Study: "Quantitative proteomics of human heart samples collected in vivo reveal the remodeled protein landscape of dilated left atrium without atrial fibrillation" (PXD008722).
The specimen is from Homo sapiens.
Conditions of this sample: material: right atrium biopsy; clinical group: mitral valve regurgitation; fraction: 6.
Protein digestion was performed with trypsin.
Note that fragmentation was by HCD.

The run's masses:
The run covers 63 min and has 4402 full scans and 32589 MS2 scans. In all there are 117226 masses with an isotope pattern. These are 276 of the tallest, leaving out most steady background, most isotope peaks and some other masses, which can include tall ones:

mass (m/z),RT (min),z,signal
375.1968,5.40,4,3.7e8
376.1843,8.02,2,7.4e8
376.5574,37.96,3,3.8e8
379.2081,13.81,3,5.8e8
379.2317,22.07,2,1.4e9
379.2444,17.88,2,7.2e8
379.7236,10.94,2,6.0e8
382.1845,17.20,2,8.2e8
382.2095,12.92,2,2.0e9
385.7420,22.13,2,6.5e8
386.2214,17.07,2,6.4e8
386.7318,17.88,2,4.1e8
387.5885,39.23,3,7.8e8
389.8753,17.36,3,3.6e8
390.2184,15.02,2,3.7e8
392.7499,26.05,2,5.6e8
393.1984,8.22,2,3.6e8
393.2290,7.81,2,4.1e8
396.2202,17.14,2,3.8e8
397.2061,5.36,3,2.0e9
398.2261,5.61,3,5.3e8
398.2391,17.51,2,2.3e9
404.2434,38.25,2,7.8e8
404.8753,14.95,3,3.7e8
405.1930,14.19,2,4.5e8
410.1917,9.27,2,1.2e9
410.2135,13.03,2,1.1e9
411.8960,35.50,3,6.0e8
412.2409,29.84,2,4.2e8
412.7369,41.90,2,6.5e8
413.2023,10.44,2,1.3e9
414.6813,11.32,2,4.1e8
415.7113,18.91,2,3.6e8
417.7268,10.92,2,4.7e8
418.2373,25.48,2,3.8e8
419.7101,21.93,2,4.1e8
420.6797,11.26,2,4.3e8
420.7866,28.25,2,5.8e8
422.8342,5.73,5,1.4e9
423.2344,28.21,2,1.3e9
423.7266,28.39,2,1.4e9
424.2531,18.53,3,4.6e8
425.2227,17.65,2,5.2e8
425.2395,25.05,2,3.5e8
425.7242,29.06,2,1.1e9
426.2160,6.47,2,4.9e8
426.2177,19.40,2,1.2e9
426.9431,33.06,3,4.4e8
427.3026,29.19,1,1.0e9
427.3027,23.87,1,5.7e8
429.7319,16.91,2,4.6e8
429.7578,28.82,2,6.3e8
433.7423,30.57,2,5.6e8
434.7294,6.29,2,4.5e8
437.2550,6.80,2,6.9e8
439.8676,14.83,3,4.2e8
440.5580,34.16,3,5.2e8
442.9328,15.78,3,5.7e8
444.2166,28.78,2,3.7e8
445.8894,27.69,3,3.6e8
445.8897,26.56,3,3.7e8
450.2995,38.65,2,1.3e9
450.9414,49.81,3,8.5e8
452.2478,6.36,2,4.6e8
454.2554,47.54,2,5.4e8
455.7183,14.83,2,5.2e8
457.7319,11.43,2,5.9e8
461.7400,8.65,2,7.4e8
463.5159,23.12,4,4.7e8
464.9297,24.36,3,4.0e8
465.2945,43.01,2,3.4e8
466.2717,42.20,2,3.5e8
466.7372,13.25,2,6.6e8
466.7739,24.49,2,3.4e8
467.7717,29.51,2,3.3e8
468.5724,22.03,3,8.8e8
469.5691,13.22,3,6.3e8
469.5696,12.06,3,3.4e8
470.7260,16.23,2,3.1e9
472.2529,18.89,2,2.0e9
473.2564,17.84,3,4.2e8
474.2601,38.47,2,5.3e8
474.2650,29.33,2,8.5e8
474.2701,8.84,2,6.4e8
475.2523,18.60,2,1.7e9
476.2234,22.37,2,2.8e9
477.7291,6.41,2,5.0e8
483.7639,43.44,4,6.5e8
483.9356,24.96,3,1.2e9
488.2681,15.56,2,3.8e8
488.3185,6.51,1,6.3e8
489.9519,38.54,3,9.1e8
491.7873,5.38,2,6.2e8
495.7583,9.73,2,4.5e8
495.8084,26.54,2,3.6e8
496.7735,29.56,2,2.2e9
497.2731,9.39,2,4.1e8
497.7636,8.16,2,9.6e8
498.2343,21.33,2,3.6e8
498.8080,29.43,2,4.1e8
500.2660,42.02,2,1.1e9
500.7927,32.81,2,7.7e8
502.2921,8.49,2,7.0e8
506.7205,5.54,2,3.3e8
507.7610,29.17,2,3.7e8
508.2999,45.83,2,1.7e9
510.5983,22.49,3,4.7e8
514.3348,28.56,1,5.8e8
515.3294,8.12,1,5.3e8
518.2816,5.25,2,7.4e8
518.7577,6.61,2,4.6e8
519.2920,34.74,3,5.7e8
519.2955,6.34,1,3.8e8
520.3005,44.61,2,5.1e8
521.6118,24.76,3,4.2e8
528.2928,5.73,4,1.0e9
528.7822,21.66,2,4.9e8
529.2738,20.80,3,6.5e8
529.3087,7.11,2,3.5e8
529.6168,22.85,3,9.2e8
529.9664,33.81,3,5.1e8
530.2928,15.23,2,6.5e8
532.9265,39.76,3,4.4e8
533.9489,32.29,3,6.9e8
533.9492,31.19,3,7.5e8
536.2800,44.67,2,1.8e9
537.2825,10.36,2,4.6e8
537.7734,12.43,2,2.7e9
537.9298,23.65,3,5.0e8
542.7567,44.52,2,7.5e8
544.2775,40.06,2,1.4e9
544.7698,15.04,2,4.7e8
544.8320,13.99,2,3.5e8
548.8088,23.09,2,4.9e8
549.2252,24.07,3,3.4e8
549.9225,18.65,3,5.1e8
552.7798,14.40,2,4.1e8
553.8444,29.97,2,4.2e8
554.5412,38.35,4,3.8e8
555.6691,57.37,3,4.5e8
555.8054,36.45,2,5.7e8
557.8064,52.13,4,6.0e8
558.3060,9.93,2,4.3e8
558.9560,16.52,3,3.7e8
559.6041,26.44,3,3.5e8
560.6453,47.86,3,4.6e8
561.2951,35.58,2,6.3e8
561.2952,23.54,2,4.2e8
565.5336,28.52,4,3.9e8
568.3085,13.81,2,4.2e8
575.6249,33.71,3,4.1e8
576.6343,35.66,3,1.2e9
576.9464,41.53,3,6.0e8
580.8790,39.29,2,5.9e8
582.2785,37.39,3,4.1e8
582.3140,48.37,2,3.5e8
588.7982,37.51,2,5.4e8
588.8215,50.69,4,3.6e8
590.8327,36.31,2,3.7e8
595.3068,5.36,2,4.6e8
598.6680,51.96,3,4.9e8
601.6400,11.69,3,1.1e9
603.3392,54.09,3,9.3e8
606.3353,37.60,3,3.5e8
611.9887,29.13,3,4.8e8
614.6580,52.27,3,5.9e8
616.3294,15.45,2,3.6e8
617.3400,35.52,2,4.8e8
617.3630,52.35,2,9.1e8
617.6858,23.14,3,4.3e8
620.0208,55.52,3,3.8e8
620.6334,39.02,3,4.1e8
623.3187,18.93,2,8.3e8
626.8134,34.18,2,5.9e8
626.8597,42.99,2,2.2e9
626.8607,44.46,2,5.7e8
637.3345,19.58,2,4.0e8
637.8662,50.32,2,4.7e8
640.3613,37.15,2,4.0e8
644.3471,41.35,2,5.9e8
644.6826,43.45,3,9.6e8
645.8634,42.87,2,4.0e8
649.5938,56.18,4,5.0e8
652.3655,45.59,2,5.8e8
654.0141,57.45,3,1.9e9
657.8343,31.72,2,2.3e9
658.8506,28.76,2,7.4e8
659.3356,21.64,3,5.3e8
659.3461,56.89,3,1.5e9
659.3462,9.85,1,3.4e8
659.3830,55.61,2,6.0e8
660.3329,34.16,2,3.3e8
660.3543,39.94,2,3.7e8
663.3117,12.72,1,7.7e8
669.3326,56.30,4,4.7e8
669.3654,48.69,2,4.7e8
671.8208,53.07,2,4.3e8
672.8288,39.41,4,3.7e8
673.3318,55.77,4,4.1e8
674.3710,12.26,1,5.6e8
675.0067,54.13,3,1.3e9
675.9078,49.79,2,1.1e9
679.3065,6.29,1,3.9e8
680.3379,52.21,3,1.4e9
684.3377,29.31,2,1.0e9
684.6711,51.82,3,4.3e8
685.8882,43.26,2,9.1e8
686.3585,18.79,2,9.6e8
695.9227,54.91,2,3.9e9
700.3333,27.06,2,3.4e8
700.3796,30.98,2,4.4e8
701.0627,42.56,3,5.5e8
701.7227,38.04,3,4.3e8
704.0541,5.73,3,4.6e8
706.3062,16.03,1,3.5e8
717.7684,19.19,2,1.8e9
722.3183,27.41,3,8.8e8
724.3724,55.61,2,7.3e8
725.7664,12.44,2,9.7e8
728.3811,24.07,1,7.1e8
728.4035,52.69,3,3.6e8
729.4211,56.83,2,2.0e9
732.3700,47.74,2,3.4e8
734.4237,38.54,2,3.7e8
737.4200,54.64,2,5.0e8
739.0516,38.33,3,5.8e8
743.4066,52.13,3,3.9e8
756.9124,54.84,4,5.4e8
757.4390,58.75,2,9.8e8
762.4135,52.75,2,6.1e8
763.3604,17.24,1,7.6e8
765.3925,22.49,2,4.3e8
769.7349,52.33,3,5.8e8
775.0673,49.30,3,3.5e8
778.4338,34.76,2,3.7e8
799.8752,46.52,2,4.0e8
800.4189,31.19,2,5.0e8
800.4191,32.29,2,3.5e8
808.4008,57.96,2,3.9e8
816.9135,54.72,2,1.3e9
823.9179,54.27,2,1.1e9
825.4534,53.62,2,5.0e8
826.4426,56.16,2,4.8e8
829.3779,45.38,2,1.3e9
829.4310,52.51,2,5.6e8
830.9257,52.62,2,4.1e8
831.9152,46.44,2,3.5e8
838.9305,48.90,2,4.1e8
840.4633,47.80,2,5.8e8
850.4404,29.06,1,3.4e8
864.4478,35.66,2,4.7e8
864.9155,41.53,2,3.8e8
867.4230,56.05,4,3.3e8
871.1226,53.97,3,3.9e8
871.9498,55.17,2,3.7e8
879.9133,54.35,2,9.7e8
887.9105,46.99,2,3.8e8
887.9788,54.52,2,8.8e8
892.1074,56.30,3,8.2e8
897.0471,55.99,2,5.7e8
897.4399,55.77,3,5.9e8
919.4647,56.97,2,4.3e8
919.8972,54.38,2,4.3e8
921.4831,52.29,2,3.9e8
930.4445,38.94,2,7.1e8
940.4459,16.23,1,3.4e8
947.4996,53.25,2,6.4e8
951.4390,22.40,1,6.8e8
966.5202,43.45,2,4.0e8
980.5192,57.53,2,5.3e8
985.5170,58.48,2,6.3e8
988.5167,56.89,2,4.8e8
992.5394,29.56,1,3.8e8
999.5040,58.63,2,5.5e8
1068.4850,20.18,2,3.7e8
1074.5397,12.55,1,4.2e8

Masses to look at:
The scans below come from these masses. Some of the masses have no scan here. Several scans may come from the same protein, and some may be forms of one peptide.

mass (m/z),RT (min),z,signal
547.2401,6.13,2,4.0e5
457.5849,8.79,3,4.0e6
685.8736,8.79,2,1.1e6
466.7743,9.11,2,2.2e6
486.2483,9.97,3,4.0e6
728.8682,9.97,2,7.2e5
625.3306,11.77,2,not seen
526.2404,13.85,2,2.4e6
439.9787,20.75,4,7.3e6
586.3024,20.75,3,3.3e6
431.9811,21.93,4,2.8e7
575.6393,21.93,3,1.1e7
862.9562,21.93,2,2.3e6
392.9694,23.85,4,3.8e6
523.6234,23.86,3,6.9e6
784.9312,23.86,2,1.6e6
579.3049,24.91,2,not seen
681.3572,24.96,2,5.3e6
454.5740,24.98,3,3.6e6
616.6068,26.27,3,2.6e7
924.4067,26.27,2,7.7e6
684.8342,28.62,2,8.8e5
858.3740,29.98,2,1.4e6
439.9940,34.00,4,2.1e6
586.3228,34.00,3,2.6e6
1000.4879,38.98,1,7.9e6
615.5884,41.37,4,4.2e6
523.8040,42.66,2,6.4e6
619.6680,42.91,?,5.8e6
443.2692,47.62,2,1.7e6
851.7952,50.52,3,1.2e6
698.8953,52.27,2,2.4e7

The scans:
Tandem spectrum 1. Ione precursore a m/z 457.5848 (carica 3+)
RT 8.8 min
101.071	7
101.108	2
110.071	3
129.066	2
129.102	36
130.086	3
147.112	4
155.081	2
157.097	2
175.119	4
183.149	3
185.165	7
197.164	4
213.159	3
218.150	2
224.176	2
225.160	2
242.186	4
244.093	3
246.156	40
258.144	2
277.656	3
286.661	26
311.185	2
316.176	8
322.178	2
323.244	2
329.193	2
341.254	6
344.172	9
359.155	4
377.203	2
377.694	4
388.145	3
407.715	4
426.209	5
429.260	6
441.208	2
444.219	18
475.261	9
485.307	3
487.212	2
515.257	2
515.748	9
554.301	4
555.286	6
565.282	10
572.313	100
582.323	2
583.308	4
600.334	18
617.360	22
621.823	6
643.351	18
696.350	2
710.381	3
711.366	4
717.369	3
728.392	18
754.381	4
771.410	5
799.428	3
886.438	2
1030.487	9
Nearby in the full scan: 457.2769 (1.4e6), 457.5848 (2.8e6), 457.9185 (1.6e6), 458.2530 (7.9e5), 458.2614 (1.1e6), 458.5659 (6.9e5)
Explained peaks: 147.112 y1, 475.261 y4, 572.313 y5, 286.661 y5++, 643.351 y6, 322.178 y6++, 771.410 y7, 886.438 y8, 1030.487 y10, 515.748 y10++, 565.282 y11++, 621.823 y12++, 242.186 b2, 341.254 b3, 485.307 b5, 600.334 b6, 728.392 b7, 799.428 b8, 129.102 y1-H2O, 130.086 y1-NH3, 554.301 y5-H2O, 555.286 y5-NH3, 277.656 y5-H2O++, 754.381 y7-NH3, 377.203 y7-H2O++, 377.694 y7-NH3++, 224.176 b2-H2O, 225.160 b2-NH3, 323.244 b3-H2O, 582.323 b6-H2O, 583.308 b6-NH3, 710.381 b7-H2O, 711.366 b7-NH3, 101.108 a1, 155.081 int. PG, 157.097 int. VG, 185.165 int. LV-CO, 213.159 int. LV, 244.093 int. DQ, 311.185 int. PGR, 359.155 int. VGSD, 388.145 int. GSDQ, 426.209 int. PGRD, 101.071 imm. Q
Rank 1: KLVGSDQAPGRDK
Match confidence: 99%
Source protein: Rab-like protein 6 (RABL6, Q3YEC7)

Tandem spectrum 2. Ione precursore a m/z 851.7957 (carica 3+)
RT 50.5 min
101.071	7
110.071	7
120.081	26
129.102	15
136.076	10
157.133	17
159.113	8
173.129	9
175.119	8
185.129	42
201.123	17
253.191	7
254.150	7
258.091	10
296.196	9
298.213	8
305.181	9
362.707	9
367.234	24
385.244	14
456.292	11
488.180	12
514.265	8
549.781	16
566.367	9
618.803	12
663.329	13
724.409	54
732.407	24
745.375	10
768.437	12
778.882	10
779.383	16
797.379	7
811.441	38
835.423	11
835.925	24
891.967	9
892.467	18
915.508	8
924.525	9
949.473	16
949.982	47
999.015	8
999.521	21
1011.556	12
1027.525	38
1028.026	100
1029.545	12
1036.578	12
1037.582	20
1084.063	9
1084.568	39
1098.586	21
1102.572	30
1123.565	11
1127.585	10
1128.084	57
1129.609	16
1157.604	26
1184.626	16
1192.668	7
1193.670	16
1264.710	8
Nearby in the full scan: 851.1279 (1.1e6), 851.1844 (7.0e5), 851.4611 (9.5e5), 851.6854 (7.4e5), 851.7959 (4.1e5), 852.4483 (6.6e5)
Explained peaks: 305.181 y3, 778.882 y14++, 835.423 y15++, 891.967 y16++, 949.473 y17++, 999.015 y18++, 1027.525 y19++, 1084.063 y20++, 1127.585 y21++, 185.129 b2, 298.213 b3, 385.244 b4, 129.102 y1-H2O, 201.123 y2-NH3, 367.234 b4-H2O, 768.437 b15-NH3++, 157.133 a2, 101.071 imm. Q, 110.071 imm. H, 779.383 y14++ isotope, 835.925 y15++ isotope, 892.467 y16++ isotope, 949.982 y17++ isotope, 999.521 y18++ isotope, 1028.026 y19++ isotope, 1084.568 y20++ isotope, 1128.084 y21++ isotope
Rank 1: LALSLGVDIISSVQRPHC[Carbamidomethyl]SNVSAK as its M+2 isotope
Match confidence: 90%
Source protein: Coiled-coil domain-containing protein 141 (CCDC141, Q6ZP82)

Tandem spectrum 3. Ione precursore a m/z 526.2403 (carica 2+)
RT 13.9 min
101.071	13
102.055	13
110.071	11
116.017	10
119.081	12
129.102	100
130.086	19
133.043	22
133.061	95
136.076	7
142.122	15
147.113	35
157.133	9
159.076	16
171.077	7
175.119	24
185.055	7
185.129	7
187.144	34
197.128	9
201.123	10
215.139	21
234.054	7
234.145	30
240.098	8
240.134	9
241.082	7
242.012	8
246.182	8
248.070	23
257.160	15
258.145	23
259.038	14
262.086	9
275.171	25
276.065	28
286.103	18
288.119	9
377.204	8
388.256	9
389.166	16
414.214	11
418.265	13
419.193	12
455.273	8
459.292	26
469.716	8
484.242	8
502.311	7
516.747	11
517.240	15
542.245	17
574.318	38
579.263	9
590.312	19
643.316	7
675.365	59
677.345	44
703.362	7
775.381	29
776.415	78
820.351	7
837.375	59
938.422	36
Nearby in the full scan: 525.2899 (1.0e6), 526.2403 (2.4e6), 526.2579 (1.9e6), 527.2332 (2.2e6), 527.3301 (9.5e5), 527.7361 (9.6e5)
Explained peaks: 147.113 y1, 275.171 y2, 388.256 y3, 459.292 y4, 574.318 y5, 675.365 y6, 776.415 y7, 276.065 b2, 129.102 y1-H2O, 130.086 y1-NH3, 257.160 y2-H2O, 258.145 y2-NH3, 248.070 a2, 288.119 int. TDA, 389.166 int. TTDA, 101.071 imm. Q, 133.043 imm. C(cam)
Rank 1: DC[Carbamidomethyl]TTDALQK
Match confidence: 99%
Source protein: Coiled-coil domain-containing protein 141 (CCDC141, Q6ZP82)

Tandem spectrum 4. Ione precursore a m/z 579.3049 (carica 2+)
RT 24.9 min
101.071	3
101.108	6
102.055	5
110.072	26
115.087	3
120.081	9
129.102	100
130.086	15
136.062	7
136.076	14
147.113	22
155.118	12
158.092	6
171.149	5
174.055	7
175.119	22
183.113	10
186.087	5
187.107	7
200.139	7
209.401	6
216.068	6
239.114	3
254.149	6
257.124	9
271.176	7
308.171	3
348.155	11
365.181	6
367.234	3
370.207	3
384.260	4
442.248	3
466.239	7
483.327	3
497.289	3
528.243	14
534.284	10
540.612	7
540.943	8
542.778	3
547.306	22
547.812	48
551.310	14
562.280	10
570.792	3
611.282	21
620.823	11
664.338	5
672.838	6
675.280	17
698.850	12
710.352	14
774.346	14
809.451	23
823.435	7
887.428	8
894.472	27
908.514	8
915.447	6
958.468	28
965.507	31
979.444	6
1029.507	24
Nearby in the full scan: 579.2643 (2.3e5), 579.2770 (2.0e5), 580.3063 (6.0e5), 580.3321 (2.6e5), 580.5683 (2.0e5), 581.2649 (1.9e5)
Explained peaks: 147.113 y1, 365.181 y2, 528.243 y3, 675.280 y4, 774.346 y5, 887.428 y6, 958.468 y7, 1029.507 y8, 200.139 b2, 271.176 b3, 384.260 b4, 483.327 b5, 129.102 y1-H2O, 130.086 y1-NH3, 348.155 y2-NH3, 611.282 y4-CH4SO, 710.352 y5-CH4SO, 823.435 y6-CH4SO, 894.472 y7-CH4SO, 965.507 y8-CH4SO, 183.113 b2-NH3, 254.149 b3-NH3, 367.234 b4-NH3, 101.108 a1, 547.306 p-CH4SO++, 570.792 p-NH3++, 136.076 imm. Y
Rank 1: KAALVM[Oxidation]YW[Dioxidation]K
Match confidence: 90%
Source protein: Wolframin (WFS1, O76024)

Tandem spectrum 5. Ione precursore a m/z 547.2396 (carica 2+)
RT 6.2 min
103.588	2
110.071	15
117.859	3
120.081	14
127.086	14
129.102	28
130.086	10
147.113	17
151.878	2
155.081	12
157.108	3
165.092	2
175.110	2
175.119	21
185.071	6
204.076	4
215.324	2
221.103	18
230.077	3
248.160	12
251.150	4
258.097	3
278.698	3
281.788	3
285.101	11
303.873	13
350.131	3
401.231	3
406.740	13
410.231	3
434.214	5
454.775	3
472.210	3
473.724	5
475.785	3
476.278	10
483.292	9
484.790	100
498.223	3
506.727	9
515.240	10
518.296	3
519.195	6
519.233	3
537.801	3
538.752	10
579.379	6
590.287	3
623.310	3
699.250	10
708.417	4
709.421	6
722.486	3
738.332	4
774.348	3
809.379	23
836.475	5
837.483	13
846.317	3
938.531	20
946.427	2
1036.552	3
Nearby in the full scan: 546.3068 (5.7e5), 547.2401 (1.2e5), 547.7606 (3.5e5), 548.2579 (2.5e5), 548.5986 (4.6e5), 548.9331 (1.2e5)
Explained peaks: 147.113 y1, 248.160 y2, 623.310 y5, 738.332 y6, 809.379 y7, 946.427 y8, 473.724 y8++, 285.101 b2, 699.250 b6, 350.131 b6++, 846.317 b7, 129.102 y1-H2O, 130.086 y1-NH3, 221.103 b2-CH4SO, 515.240 p-CH4SO++, 110.071 imm. H, 120.081 imm. F
Rank 1: M[Oxidation]HADNNFTK
Match confidence: 99%
Source protein: Coiled-coil domain-containing protein 141 (CCDC141, Q6ZP82)

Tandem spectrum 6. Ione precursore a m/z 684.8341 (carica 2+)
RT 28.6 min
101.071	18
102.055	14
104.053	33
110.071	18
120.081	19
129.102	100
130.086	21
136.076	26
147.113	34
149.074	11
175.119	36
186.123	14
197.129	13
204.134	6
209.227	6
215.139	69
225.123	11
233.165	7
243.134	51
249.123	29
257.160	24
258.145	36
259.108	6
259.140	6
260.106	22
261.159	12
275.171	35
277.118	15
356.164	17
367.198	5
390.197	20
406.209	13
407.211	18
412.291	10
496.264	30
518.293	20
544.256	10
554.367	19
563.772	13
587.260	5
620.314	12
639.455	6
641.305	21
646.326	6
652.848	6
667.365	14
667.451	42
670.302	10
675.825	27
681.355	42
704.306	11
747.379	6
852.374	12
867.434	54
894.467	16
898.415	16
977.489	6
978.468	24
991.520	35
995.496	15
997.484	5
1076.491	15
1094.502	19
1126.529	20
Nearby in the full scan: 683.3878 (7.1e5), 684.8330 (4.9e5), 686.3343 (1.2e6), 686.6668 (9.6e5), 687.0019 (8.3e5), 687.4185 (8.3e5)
Explained peaks: 147.113 y1, 275.171 y2, 390.197 y3, 518.293 y4, 681.355 y5, 867.434 y6, 995.496 y7, 1126.529 y8, 563.772 y8++, 620.314 y9++, 243.134 b2, 1094.502 b8, 129.102 y1-H2O, 130.086 y1-NH3, 257.160 y2-H2O, 258.145 y2-NH3, 977.489 y7-H2O, 978.468 y7-NH3, 225.123 b2-H2O, 356.164 b3-H2O, 670.302 b5-H2O, 1076.491 b8-H2O, 102.055 a1, 215.139 a2, 675.825 p-H2O++, 260.106 int. MQ, 101.071 imm. Q, 104.053 imm. M, 136.076 imm. Y
Rank 1: ELMQWYKDQK
Match confidence: 99%
Source protein: Serine/threonine-protein phosphatase 5 (PPP5C, P53041)

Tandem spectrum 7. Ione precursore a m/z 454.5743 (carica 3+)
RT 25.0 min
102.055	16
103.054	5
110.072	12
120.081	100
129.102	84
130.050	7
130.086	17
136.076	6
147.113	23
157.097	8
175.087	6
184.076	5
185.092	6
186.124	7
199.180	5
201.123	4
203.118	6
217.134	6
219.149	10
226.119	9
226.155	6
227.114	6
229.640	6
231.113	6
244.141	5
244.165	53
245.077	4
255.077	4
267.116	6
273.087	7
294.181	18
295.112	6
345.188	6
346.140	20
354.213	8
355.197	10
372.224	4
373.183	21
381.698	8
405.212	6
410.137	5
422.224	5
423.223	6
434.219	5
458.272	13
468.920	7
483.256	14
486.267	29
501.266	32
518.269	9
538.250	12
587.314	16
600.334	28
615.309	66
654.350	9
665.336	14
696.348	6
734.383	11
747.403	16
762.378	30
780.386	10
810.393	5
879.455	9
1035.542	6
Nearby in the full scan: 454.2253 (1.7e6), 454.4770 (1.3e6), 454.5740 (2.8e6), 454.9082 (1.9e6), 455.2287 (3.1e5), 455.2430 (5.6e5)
Explained peaks: 147.113 y1, 244.165 y2, 372.224 y3, 501.266 y4, 600.334 y5, 747.403 y6, 244.141 b2, 373.183 b3, 486.267 b4, 615.309 b5, 762.378 b6, 129.102 y1-H2O, 130.086 y1-NH3, 226.155 y2-H2O, 354.213 y3-H2O, 355.197 y3-NH3, 483.256 y4-H2O, 227.114 b2-NH3, 422.224 b7-H2O++, 345.188 a3, 458.272 a4, 587.314 a5, 734.383 a6, 226.119 int. QP, 102.055 imm. E, 120.081 imm. F
Rank 1: SRELEFVEQPK
Match confidence: 99%
Source protein: Coiled-coil domain-containing protein 141 (CCDC141, Q6ZP82)

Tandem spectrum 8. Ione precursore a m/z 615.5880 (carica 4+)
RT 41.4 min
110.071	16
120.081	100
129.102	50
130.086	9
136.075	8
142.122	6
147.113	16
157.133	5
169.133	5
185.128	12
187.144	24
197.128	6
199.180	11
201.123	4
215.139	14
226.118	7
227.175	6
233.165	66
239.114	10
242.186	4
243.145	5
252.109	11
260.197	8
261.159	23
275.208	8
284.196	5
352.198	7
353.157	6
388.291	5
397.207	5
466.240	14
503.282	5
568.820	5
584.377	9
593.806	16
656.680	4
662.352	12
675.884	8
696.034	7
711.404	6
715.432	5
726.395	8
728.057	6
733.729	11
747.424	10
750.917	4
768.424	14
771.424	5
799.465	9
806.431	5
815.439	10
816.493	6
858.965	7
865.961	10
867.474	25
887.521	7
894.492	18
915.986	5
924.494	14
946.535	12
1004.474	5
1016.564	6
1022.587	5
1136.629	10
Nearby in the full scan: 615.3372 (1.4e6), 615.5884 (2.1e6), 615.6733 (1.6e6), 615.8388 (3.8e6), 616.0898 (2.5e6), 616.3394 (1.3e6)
Explained peaks: 147.113 y1, 275.208 y2, 388.291 y3, 747.424 y6, 894.492 y7, 1022.587 y8, 1136.629 y9, 568.820 y9++, 675.884 y11++, 711.404 y12++, 768.424 y13++, 867.474 y15++, 696.034 y18+++, 733.729 y19+++, 771.424 y20+++, 261.159 b2, 726.395 b6, 924.494 b8, 662.352 b12++, 129.102 y1-H2O, 130.086 y1-NH3, 503.282 y8-NH3++, 858.965 y15-NH3++, 915.986 y16-NH3++, 233.165 a2, 187.144 int. IT-CO, 197.128 int. IT-H2O, 199.180 int. LI-CO, 215.139 int. IT, 227.175 int. LI, 239.114 int. TH, 242.186 int. LK, 243.145 int. NK, 252.109 int. HN, 352.198 int. ITH, 353.157 int. THN, 466.240 int. ITHN, 110.071 imm. H, 120.081 imm. F
Rank 1: FLITHNPTNATLNKFTEELKK
Match confidence: 99%
Source protein: Protein tyrosine phosphatase type IVA 2 (PTP4A2, Q12974)
Likely also present: LAVFSQPIINK (2+, m/z 615.37): 185.128 b2, 284.196 b3, 584.377 y5, 799.465 y7, 946.535 y8

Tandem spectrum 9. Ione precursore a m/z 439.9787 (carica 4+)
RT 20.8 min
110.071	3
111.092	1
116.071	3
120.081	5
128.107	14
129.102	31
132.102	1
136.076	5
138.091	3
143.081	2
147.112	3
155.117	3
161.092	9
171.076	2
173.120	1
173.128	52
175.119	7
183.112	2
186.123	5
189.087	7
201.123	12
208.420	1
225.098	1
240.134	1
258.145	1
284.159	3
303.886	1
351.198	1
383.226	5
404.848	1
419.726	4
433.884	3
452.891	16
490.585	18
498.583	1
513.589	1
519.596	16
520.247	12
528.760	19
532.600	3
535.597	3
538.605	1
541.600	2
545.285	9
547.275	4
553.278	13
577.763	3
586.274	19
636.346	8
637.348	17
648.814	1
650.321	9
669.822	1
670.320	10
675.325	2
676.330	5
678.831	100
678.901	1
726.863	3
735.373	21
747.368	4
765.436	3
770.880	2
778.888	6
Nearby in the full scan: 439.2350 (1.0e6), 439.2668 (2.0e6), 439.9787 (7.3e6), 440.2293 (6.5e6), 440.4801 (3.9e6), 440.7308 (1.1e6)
Explained peaks: 175.119 y1, 545.285 y4, 419.726 y6++, 586.274 y8++, 650.321 y9++, 433.884 y9+++, 678.831 y10++, 452.891 y10+++, 735.373 y11++, 490.585 y11+++, 778.888 y12++, 519.596 y12+++, 553.278 y13+++, 201.123 b2, 351.198 b7++, 528.760 b9++, 577.763 y8-NH3++, 669.822 y10-H2O++, 670.320 y10-NH3++, 726.863 y11-NH3++, 183.112 b2-H2O, 383.226 b4-H2O, 520.247 b9-NH3++, 173.128 a2, 161.092 int. TS-CO, 171.076 int. TS-H2O, 186.123 int. GK, 189.087 int. TS, 240.134 int. SLG-H2O, 258.145 int. SLG, 110.071 imm. H
Rank 1: VTSLGKDW[Dioxidation]HRPC[Carbamidomethyl]LR
Match confidence: 90%
Source protein: Cysteine-rich protein 2 (CRIP2, P52943)

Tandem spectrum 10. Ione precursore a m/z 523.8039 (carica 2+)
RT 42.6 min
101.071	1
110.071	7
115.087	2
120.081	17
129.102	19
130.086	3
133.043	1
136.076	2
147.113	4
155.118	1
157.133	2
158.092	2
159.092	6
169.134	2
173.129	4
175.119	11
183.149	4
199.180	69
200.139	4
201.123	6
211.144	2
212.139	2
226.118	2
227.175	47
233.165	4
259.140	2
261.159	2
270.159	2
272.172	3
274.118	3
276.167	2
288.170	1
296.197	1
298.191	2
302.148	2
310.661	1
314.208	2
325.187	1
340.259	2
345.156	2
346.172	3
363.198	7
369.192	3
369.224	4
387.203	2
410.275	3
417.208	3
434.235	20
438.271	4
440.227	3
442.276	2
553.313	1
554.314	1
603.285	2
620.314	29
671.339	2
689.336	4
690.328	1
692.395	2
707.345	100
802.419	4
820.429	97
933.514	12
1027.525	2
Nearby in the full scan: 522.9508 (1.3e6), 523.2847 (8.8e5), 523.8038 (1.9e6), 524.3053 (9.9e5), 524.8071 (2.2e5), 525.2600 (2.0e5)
Explained peaks: none
Rank 1: unidentified

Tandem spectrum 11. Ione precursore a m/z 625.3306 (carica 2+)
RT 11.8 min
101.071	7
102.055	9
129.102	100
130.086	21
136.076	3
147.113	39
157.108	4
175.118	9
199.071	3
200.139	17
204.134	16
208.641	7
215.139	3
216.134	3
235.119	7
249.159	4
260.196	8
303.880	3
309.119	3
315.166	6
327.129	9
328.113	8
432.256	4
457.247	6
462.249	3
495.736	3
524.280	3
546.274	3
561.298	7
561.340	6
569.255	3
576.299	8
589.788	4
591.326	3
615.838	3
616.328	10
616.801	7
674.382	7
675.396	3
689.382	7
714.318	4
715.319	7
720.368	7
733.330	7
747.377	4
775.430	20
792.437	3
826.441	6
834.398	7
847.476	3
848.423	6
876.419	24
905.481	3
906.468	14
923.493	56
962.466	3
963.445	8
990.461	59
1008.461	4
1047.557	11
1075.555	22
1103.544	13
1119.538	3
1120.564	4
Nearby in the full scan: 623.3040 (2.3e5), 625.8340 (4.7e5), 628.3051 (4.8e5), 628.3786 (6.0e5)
Explained peaks: 147.113 y1, 260.196 y2, 747.377 b6, 876.419 b7, 990.461 b8, 495.736 b8++, 1103.544 b9, 129.102 y1-H2O, 130.086 y1-NH3, 1119.538 y9-NH3, 249.159 a2, 848.423 a7, 962.466 a8, 1075.555 a9, 616.328 p-H2O++, 101.071 imm. Q, 102.055 imm. E, 136.076 imm. Y
Rank 1: LYREQGENIK
Match confidence: 90%
Source protein: Nebulin-related-anchoring protein (NRAP, Q86VF7)

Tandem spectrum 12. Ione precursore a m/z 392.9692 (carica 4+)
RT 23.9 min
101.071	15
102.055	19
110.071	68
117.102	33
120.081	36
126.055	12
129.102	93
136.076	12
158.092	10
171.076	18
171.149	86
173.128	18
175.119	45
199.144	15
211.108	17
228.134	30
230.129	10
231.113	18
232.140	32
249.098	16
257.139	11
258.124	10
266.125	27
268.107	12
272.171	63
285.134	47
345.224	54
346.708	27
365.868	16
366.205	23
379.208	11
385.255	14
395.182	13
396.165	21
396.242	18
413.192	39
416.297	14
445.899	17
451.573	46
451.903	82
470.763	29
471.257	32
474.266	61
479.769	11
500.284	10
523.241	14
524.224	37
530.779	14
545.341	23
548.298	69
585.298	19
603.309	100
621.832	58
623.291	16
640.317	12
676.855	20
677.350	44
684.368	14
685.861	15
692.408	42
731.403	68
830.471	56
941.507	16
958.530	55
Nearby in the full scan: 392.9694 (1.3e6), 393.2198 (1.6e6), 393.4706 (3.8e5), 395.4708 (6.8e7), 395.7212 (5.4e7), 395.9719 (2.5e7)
Explained peaks: 175.119 y1, 232.140 y2, 345.224 y3, 603.309 y5, 731.403 y6, 366.205 y6++, 830.471 y7, 958.530 y8, 479.769 y8++, 621.832 y10++, 685.861 y11++, 199.144 b2, 474.266 b4, 548.298 b9++, 365.868 b9+++, 158.092 y1-NH3, 585.298 y5-H2O, 941.507 y8-NH3, 470.763 y8-H2O++, 471.257 y8-NH3++, 676.855 y11-H2O++, 677.350 y11-NH3++, 171.149 a2, 228.134 int. VQ, 257.139 int. FH-CO, 266.125 int. HQ, 285.134 int. FH, 413.192 int. QFH, 101.071 imm. Q, 102.055 imm. E, 110.071 imm. H, 120.081 imm. F
Rank 1: VVQFHQVKEELGR
Match confidence: 99%
Source protein: Coiled-coil domain-containing protein 141 (CCDC141, Q6ZP82)

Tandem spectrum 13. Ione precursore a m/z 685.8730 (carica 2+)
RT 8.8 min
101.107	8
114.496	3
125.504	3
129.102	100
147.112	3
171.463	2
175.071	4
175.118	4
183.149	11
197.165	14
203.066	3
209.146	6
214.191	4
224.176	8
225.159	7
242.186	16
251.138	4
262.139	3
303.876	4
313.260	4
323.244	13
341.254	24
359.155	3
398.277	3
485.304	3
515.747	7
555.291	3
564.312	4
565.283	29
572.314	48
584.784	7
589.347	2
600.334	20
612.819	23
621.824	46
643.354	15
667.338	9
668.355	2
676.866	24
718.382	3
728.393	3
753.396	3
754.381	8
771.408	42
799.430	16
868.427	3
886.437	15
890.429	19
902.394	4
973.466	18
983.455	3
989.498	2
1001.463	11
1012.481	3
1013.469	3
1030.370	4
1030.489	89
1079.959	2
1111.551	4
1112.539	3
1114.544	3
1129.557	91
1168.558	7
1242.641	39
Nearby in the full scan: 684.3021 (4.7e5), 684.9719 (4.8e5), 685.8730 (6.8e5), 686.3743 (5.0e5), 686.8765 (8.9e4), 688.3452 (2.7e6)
Same neutral mass as scan 1, in a different charge state and at about the same time. Shared peaks include that scan's y5, y6, y7, y8, y10, y10++, y11++ and y12++.
Explained peaks: 147.112 y1, 262.139 y2, 572.314 y5, 643.354 y6, 771.408 y7, 886.437 y8, 973.466 y9, 1030.489 y10, 515.747 y10++, 1129.557 y11, 565.283 y11++, 1242.641 y12, 621.824 y12++, 242.186 b2, 341.254 b3, 398.277 b4, 485.304 b5, 600.334 b6, 728.393 b7, 799.430 b8, 612.819 b12++, 129.102 y1-H2O, 555.291 y5-NH3, 753.396 y7-H2O, 754.381 y7-NH3, 868.427 y8-H2O, 1012.481 y10-H2O, 1013.469 y10-NH3, 1111.551 y11-H2O, 1112.539 y11-NH3, 224.176 b2-H2O, 225.159 b2-NH3, 323.244 b3-H2O, 101.107 a1, 214.191 a2, 313.260 a3, 676.866 p-H2O++, 175.071 int. SD-CO, 203.066 int. SD, 359.155 int. VGSD
Rank 1: KLVGSDQAPGRDK
Match confidence: 99%
Source protein: Rab-like protein 6 (RABL6, Q3YEC7)

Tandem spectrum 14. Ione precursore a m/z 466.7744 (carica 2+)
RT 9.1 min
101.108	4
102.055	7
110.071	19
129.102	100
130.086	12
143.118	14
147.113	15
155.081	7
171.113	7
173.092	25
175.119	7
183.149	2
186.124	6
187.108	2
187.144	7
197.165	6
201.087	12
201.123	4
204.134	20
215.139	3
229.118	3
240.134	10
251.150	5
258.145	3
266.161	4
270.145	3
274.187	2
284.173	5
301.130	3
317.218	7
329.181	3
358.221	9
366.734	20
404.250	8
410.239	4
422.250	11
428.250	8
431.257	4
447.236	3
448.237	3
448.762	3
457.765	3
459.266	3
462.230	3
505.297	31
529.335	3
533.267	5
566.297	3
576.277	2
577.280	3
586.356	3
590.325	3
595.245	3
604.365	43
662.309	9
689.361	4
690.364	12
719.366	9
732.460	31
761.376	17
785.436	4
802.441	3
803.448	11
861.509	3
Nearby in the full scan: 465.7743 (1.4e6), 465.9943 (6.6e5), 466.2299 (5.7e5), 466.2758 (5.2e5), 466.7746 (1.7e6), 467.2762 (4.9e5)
Explained peaks: 147.113 y1, 204.134 y2, 317.218 y3, 404.250 y4, 505.297 y5, 604.365 y6, 732.460 y7, 366.734 y7++, 861.509 y8, 431.257 y8++, 201.087 b2, 329.181 b3, 428.250 b4, 129.102 y1-H2O, 130.086 y1-NH3, 186.124 y2-H2O, 187.108 y2-NH3, 586.356 y6-H2O, 358.221 y7-NH3++, 422.250 y8-H2O++, 410.239 b4-H2O, 173.092 a2, 457.765 p-H2O++, 143.118 int. LG-CO, 171.113 int. LG, 201.123 int. VT, 240.134 int. EK-H2O, 258.145 int. EK, 101.108 imm. K, 102.055 imm. E
Rank 1: AEKVTSLGK
Match confidence: 99%
Source protein: Cysteine-rich protein 2 (CRIP2, P52943)

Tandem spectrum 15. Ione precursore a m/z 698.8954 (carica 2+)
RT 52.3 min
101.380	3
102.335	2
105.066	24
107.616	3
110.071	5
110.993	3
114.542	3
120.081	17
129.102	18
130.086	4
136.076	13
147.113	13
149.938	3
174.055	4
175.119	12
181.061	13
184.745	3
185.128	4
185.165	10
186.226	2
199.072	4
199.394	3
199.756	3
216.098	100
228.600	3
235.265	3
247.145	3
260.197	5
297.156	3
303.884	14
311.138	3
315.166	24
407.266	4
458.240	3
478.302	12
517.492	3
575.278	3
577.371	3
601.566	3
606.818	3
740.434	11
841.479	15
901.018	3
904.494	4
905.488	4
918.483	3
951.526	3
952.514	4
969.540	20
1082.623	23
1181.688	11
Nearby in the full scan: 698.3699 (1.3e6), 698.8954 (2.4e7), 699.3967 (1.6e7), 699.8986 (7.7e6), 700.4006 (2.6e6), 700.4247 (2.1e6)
Explained peaks: 147.113 y1, 260.197 y2, 407.266 y3, 478.302 y4, 577.371 y5, 740.434 y6, 841.479 y7, 969.540 y8, 1082.623 y9, 1181.688 y10, 216.098 b2, 315.166 b3, 129.102 y1-H2O, 130.086 y1-NH3, 951.526 y8-H2O, 952.514 y8-NH3, 199.072 b2-NH3, 297.156 b3-H2O, 120.081 imm. F, 136.076 imm. Y
Rank 1: SQVLQTYVAFLK
Match confidence: 99%
Source protein: Coiled-coil domain-containing protein 141 (CCDC141, Q6ZP82)

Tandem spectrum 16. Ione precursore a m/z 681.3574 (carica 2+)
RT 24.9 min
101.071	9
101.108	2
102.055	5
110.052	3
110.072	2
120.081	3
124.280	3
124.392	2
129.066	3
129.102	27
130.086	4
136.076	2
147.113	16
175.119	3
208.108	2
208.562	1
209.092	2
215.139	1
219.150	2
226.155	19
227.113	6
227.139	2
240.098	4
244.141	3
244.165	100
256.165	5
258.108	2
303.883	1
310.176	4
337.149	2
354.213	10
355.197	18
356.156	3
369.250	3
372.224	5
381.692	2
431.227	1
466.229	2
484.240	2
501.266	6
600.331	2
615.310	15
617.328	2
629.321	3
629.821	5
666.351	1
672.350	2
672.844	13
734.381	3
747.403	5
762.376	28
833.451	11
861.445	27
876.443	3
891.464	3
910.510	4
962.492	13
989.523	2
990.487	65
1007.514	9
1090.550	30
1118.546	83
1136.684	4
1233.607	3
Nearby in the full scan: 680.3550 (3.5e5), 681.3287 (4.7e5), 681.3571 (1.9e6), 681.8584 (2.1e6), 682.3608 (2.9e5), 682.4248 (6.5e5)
Same neutral mass as scan 7, in a different charge state and at about the same time. Recurring here: that scan's b5, b6, y1, y2, y3, y4, y5 and y6.
Explained peaks: 147.113 y1, 244.165 y2, 372.224 y3, 501.266 y4, 600.331 y5, 747.403 y6, 876.443 y7, 989.523 y8, 244.141 b2, 615.310 b5, 762.376 b6, 381.692 b6++, 861.445 b7, 431.227 b7++, 990.487 b8, 1118.546 b9, 129.102 y1-H2O, 130.086 y1-NH3, 226.155 y2-H2O, 227.139 y2-NH3, 354.213 y3-H2O, 355.197 y3-NH3, 484.240 y4-NH3, 629.321 y10-NH3++, 227.113 b2-NH3, 356.156 b3-NH3, 734.381 a6, 833.451 a7, 962.492 a8, 1090.550 a9, 672.350 p-H2O++, 672.844 p-NH3++, 240.098 int. EQ-H2O, 258.108 int. EQ, 101.071 imm. Q, 101.108 imm. K, 102.055 imm. E, 120.081 imm. F
Rank 1: SRELEFVEQPK
Match confidence: 99%
Source protein: Coiled-coil domain-containing protein 141 (CCDC141, Q6ZP82)

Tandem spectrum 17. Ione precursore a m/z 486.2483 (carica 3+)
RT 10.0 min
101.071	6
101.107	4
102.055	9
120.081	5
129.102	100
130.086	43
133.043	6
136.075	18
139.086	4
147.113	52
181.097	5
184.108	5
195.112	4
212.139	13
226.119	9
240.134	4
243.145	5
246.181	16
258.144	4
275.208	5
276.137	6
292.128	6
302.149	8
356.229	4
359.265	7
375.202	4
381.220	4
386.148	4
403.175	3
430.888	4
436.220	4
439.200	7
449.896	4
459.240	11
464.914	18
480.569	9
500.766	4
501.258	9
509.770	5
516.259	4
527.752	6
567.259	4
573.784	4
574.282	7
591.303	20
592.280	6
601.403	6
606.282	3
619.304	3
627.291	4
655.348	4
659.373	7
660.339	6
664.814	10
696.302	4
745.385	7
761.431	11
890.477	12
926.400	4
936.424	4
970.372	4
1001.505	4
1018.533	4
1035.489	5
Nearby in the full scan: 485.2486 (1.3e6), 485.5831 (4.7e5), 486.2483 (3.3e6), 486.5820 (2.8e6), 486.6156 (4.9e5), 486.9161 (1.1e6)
Explained peaks: 147.113 y1, 246.181 y2, 359.265 y3, 601.403 y5, 761.431 y6, 381.220 y6++, 890.477 y7, 1018.533 y8, 509.770 y8++, 591.303 y9++, 655.348 y10++, 276.137 b2, 439.200 b3, 567.259 b4, 696.302 b5, 970.372 b7, 606.282 b9++, 129.102 y1-H2O, 130.086 y1-NH3, 1001.505 y8-NH3, 500.766 y8-H2O++, 501.258 y8-NH3++, 212.139 b2-CH4SO, 375.202 b3-CH4SO, 464.914 p-CH4SO+++, 480.569 p-NH3+++, 243.145 int. NK, 292.128 int. YQ, 356.229 int. NKI, 403.175 int. C[Carbamidomethyl]NK, 516.259 int. C[Carbamidomethyl]NKI, 101.071 imm. Q, 101.107 imm. K, 102.055 imm. E, 133.043 imm. C(cam), 136.075 imm. Y
Rank 1: M[Oxidation]KYQEC[Carbamidomethyl]NKIVK
Match confidence: 99%
Source protein: Serine/threonine-protein phosphatase 5 (PPP5C, P53041)

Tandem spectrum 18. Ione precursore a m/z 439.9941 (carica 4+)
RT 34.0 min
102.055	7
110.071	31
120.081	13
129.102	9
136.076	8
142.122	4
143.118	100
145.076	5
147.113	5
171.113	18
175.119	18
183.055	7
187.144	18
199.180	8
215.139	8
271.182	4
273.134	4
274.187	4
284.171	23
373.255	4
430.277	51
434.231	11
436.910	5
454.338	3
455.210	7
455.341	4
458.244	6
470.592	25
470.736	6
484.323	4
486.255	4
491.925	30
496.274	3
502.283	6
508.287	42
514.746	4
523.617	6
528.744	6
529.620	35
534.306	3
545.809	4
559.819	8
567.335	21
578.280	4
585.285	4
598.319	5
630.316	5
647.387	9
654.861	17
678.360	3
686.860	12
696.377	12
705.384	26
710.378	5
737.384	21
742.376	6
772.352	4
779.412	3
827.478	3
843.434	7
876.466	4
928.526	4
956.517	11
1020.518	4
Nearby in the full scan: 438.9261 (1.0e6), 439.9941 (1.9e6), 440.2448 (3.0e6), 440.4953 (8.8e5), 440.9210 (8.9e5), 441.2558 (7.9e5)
Explained peaks: 175.119 y1, 274.187 y2, 373.255 y3, 430.277 y4, 567.335 y5, 284.171 y5++, 696.377 y6, 470.736 y8++, 630.316 y10++, 686.860 y11++, 458.244 y11+++, 737.384 y12++, 491.925 y12+++, 529.620 y13+++, 171.113 b2, 779.412 y7-CH4SO, 876.466 y8-CH4SO, 598.319 y10-CH4SO++, 654.861 y11-CH4SO++, 705.384 y12-CH4SO++, 143.118 a2, 187.144 int. LT-CO, 215.139 int. LT, 484.323 int. LTIR, 534.306 int. TIRY, 102.055 imm. E, 110.071 imm. H, 136.076 imm. Y
Rank 1: GLLTIRYPM[Oxidation]EHGVVR
Match confidence: 99%
Source protein: Beta-centractin (ACTR1B, P42025)

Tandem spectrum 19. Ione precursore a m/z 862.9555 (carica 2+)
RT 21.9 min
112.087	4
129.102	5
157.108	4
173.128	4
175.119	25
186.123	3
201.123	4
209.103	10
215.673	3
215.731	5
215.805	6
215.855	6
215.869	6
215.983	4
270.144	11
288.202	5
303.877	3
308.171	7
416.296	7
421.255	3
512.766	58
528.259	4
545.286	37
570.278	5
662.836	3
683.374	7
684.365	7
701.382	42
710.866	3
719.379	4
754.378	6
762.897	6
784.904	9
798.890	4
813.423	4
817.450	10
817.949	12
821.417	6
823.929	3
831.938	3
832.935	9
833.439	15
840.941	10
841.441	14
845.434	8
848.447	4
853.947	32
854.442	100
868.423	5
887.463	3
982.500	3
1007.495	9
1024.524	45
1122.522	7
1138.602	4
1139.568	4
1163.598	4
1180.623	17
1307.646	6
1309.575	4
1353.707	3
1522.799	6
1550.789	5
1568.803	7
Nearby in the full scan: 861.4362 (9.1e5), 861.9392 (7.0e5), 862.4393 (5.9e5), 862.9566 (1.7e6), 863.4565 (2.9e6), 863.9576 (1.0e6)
Against scan 9, this peptide measures about 31.99 Da lighter. The peaks in common include scan 9's b2, y1 and y4. Shifted by that mass, divided by the ion's charge: scan 9's b9++ to 512.766, y8++ to 570.278, y10++ to 662.836, y11++ to 719.379, y12++ to 762.897.
Explained peaks: 175.119 y1, 288.202 y2, 545.286 y4, 570.278 y8++, 662.836 y10++, 719.379 y11++, 762.897 y12++, 813.423 y13++, 201.123 b2, 701.382 b7, 887.463 b8, 1024.524 b9, 512.766 b9++, 1180.623 b10, 1550.789 b13, 157.108 y1-H2O, 528.259 y4-NH3, 821.417 y6-NH3, 1122.522 y8-NH3, 1307.646 y10-NH3, 710.866 y11-NH3++, 754.378 y12-NH3++, 270.144 b3-H2O, 683.374 b7-H2O, 1007.495 b9-NH3, 1163.598 b10-NH3, 173.128 a2, 1522.799 a13, 853.947 p-H2O++, 854.442 p-NH3++, 186.123 int. GK, 112.087 imm. R-NH3
Rank 1: VTSLGKDWHRPC[Carbamidomethyl]LR
Match confidence: 99%
Source protein: Cysteine-rich protein 2 (CRIP2, P52943)

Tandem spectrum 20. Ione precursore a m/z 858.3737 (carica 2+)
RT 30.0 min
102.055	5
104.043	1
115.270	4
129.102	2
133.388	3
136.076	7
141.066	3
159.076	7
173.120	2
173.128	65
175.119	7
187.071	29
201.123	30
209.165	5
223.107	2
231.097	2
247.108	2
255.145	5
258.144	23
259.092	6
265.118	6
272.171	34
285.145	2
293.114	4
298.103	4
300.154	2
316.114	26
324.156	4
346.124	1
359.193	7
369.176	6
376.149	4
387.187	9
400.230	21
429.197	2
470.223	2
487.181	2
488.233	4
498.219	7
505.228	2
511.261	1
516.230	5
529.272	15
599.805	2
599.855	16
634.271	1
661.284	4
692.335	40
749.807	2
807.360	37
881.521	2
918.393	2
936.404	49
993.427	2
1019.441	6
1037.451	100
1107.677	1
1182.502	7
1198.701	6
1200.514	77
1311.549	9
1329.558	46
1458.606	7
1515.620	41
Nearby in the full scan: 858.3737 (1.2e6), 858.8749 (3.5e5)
Explained peaks: 175.119 y1, 272.171 y2, 400.230 y3, 529.272 y4, 692.335 y5, 807.360 y6, 936.404 y7, 1037.451 y8, 1200.514 y9, 1329.558 y10, 1458.606 y11, 1515.620 y12, 201.123 b2, 258.144 b3, 387.187 b4, 516.230 b5, 255.145 y2-NH3, 511.261 y4-H2O, 918.393 y7-H2O, 1019.441 y8-H2O, 1182.502 y9-H2O, 1311.549 y10-H2O, 749.807 y12-NH3++, 369.176 b4-H2O, 498.219 b5-H2O, 661.284 b6-H2O, 173.128 a2, 359.193 a4, 488.233 a5, 159.076 int. GE-CO, 187.071 int. GE, 231.097 int. TE, 247.108 int. YT-H2O, 259.092 int. EE, 265.118 int. YT, 293.114 int. EY, 298.103 int. GEE-H2O, 300.154 int. LGE, 316.114 int. GEE, 346.124 int. TED, 429.197 int. LGEE, 102.055 imm. E, 136.076 imm. Y
Rank 1: SLGEEYTEDYEQPR
Match confidence: 99%
Source protein: Nebulin-related-anchoring protein (NRAP, Q86VF7)

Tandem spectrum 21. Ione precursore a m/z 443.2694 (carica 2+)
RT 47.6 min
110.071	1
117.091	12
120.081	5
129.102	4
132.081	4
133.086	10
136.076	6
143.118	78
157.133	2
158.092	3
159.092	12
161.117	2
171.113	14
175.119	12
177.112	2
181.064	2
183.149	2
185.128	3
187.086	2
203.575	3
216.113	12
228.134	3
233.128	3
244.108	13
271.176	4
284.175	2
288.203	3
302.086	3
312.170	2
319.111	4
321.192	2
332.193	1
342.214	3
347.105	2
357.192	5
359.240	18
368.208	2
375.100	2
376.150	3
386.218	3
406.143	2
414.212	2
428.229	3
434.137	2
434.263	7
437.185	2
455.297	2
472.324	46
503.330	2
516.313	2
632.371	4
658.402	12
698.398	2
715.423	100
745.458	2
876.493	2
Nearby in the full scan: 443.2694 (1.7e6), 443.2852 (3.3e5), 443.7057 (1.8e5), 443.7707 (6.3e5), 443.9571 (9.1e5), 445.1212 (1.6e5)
Explained peaks: 175.119 y1, 288.203 y2, 359.240 y3, 472.324 y4, 658.402 y5, 715.423 y6, 171.113 b2, 228.134 b3, 414.212 b4, 158.092 y1-NH3, 271.176 y2-NH3, 342.214 y3-NH3, 455.297 y4-NH3, 321.192 y5-NH3++, 698.398 y6-NH3, 143.118 a2, 386.218 a4, 434.263 p-H2O++, 157.133 int. LA-CO, 185.128 int. LA, 216.113 int. GW-CO, 244.108 int. GW, 357.192 int. IGW, 428.229 int. GWLA, 159.092 imm. W
Rank 1: GIGWLALR
Match confidence: 99%
Source protein: Nebulin-related-anchoring protein (NRAP, Q86VF7)

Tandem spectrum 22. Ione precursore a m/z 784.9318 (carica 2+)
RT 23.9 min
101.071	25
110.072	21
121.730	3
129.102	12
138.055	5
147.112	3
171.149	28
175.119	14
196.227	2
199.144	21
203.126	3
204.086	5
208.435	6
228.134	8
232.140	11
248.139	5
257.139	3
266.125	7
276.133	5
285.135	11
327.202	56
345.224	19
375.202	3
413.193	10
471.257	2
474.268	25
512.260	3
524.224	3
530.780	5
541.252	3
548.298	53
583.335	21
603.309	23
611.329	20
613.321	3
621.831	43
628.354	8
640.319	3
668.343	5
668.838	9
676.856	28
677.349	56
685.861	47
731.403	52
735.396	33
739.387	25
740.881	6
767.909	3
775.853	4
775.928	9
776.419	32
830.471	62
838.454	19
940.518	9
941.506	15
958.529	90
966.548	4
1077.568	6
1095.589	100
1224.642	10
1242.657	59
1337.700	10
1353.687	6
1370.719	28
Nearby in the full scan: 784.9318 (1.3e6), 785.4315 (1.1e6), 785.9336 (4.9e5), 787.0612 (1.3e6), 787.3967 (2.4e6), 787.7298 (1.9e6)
The same neutral mass as scan 12, in a different charge state and at about the same time. The peaks in common include that scan's y2, y3, y5, y6, y7, y8, y10++ and y11++.
Explained peaks: 175.119 y1, 232.140 y2, 345.224 y3, 603.309 y5, 731.403 y6, 830.471 y7, 958.529 y8, 1242.657 y10, 621.831 y10++, 1370.719 y11, 685.861 y11++, 735.396 y12++, 199.144 b2, 327.202 b3, 474.268 b4, 611.329 b5, 739.387 b6, 838.454 b7, 966.548 b8, 1095.589 b9, 548.298 b9++, 1224.642 b10, 940.518 y8-H2O, 941.506 y8-NH3, 471.257 y8-NH3++, 613.321 y10-NH3++, 1353.687 y11-NH3, 676.856 y11-H2O++, 677.349 y11-NH3++, 171.149 a2, 583.335 a5, 775.928 p-H2O++, 776.419 p-NH3++, 228.134 int. VQ, 248.139 int. QF-CO, 257.139 int. FH-CO, 266.125 int. HQ, 276.133 int. QF, 285.135 int. FH, 375.202 int. VQF, 413.193 int. QFH, 512.260 int. VQFH, 541.252 int. QFHQ, 101.071 imm. Q, 110.072 imm. H
Rank 1: VVQFHQVKEELGR
Match confidence: 99%
Source protein: Coiled-coil domain-containing protein 141 (CCDC141, Q6ZP82)

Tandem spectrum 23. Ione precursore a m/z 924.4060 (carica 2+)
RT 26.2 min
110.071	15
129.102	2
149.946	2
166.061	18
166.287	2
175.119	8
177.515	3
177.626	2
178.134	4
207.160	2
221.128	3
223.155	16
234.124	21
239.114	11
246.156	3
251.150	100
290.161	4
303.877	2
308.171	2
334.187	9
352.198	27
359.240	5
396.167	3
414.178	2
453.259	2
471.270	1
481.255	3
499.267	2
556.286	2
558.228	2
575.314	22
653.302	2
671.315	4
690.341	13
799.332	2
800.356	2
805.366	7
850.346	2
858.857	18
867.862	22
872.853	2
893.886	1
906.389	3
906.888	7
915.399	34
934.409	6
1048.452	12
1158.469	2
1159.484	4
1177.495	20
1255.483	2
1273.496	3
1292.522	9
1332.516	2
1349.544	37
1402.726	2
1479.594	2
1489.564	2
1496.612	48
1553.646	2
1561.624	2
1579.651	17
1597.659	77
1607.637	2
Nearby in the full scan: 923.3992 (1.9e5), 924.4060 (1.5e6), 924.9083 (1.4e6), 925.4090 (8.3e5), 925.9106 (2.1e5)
Explained peaks: 175.119 y1, 246.156 y2, 359.240 y3, 575.314 y5, 690.341 y6, 805.366 y7, 934.409 y8, 1048.452 y9, 1177.495 y10, 1292.522 y11, 1349.544 y12, 1496.612 y13, 1597.659 y14, 799.332 y14++, 867.862 y15++, 251.150 b2, 352.198 b3, 499.267 b4, 556.286 b5, 671.315 b6, 800.356 b7, 1158.469 b10, 1273.496 b11, 1489.564 b13, 1159.484 y10-H2O, 1332.516 y12-NH3, 1479.594 y13-NH3, 1579.651 y14-H2O, 858.857 y15-H2O++, 334.187 b3-H2O, 481.255 b4-H2O, 653.302 b6-H2O, 1255.483 b11-H2O, 223.155 a2, 471.270 a4, 915.399 p-H2O++, 239.114 int. HT, 110.071 imm. H
Rank 1: LHTFGDENEDDSELAR
Match confidence: 99%
Source protein: Netrin-1 (NTN1, O95631)

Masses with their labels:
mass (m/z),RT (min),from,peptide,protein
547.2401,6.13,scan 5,M[Oxidation]HADNNFTK,CCDC141
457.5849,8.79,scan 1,KLVGSDQAPGRDK,RABL6
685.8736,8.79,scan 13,KLVGSDQAPGRDK,RABL6
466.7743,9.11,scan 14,AEKVTSLGK,CRIP2
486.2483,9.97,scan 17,M[Oxidation]KYQEC[Carbamidomethyl]NKIVK,PPP5C
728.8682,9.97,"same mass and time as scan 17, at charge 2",M[Oxidation]KYQEC[Carbamidomethyl]NKIVK,PPP5C
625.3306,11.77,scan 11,LYREQGENIK,NRAP
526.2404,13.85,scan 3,DC[Carbamidomethyl]TTDALQK,CCDC141
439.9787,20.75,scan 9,VTSLGKDW[Dioxidation]HRPC[Carbamidomethyl]LR,CRIP2
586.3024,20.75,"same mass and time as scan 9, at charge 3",VTSLGKDW[Dioxidation]HRPC[Carbamidomethyl]LR,CRIP2
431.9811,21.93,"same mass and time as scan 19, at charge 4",VTSLGKDWHRPC[Carbamidomethyl]LR,CRIP2
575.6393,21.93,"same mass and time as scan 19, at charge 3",VTSLGKDWHRPC[Carbamidomethyl]LR,CRIP2
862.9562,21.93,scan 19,VTSLGKDWHRPC[Carbamidomethyl]LR,CRIP2
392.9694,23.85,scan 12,VVQFHQVKEELGR,CCDC141
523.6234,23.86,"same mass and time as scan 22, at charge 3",VVQFHQVKEELGR,CCDC141
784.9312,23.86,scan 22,VVQFHQVKEELGR,CCDC141
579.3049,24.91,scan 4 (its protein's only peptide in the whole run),KAALVM[Oxidation]YW[Dioxidation]K,WFS1 (rests on one peptide)
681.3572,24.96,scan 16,SRELEFVEQPK,CCDC141
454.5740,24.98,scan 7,SRELEFVEQPK,CCDC141
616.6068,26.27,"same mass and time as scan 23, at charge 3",LHTFGDENEDDSELAR,NTN1
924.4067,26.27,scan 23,LHTFGDENEDDSELAR,NTN1
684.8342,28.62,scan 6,ELMQWYKDQK,PPP5C
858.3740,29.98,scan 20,SLGEEYTEDYEQPR,NRAP
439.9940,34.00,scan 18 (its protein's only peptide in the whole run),GLLTIRYPM[Oxidation]EHGVVR,ACTR1B (rests on one peptide)
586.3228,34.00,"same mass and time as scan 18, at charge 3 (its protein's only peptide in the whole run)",GLLTIRYPM[Oxidation]EHGVVR,ACTR1B (rests on one peptide)
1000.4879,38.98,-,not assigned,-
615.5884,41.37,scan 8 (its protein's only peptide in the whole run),FLITHNPTNATLNKFTEELKK,PTP4A2 (rests on one peptide)
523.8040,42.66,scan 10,not assigned,-
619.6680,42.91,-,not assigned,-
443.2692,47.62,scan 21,GIGWLALR,NRAP
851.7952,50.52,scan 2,LALSLGVDIISSVQRPHC[Carbamidomethyl]SNVSAK as its M+2 isotope,CCDC141
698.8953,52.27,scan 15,SQVLQTYVAFLK,CCDC141

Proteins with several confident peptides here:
- Scans 2, 3, 5, 7, 12, 15, 16 and 22: 6 peptides of Coiled-coil domain-containing protein 141 (CCDC141, Q6ZP82). These scans cover residues 402-410, 558-569, 789-801, 805-815, 843-866 and 1349-1357 of its 1530 residues.
- Scans 6 and 17: 2 peptides of Serine/threonine-protein phosphatase 5 (PPP5C, P53041). These scans cover residues 134-144 and 193-202 of its 499 residues.
- Scans 9, 14 and 19: 2 peptides of Cysteine-rich protein 2 (CRIP2, P52943). These scans cover residues 136-152 of its 208 residues.
- Scans 11, 20 and 21: 3 peptides of Nebulin-related-anchoring protein (NRAP, Q86VF7). These scans cover residues 152-165, 993-1002 and 1421-1428 of its 1730 residues.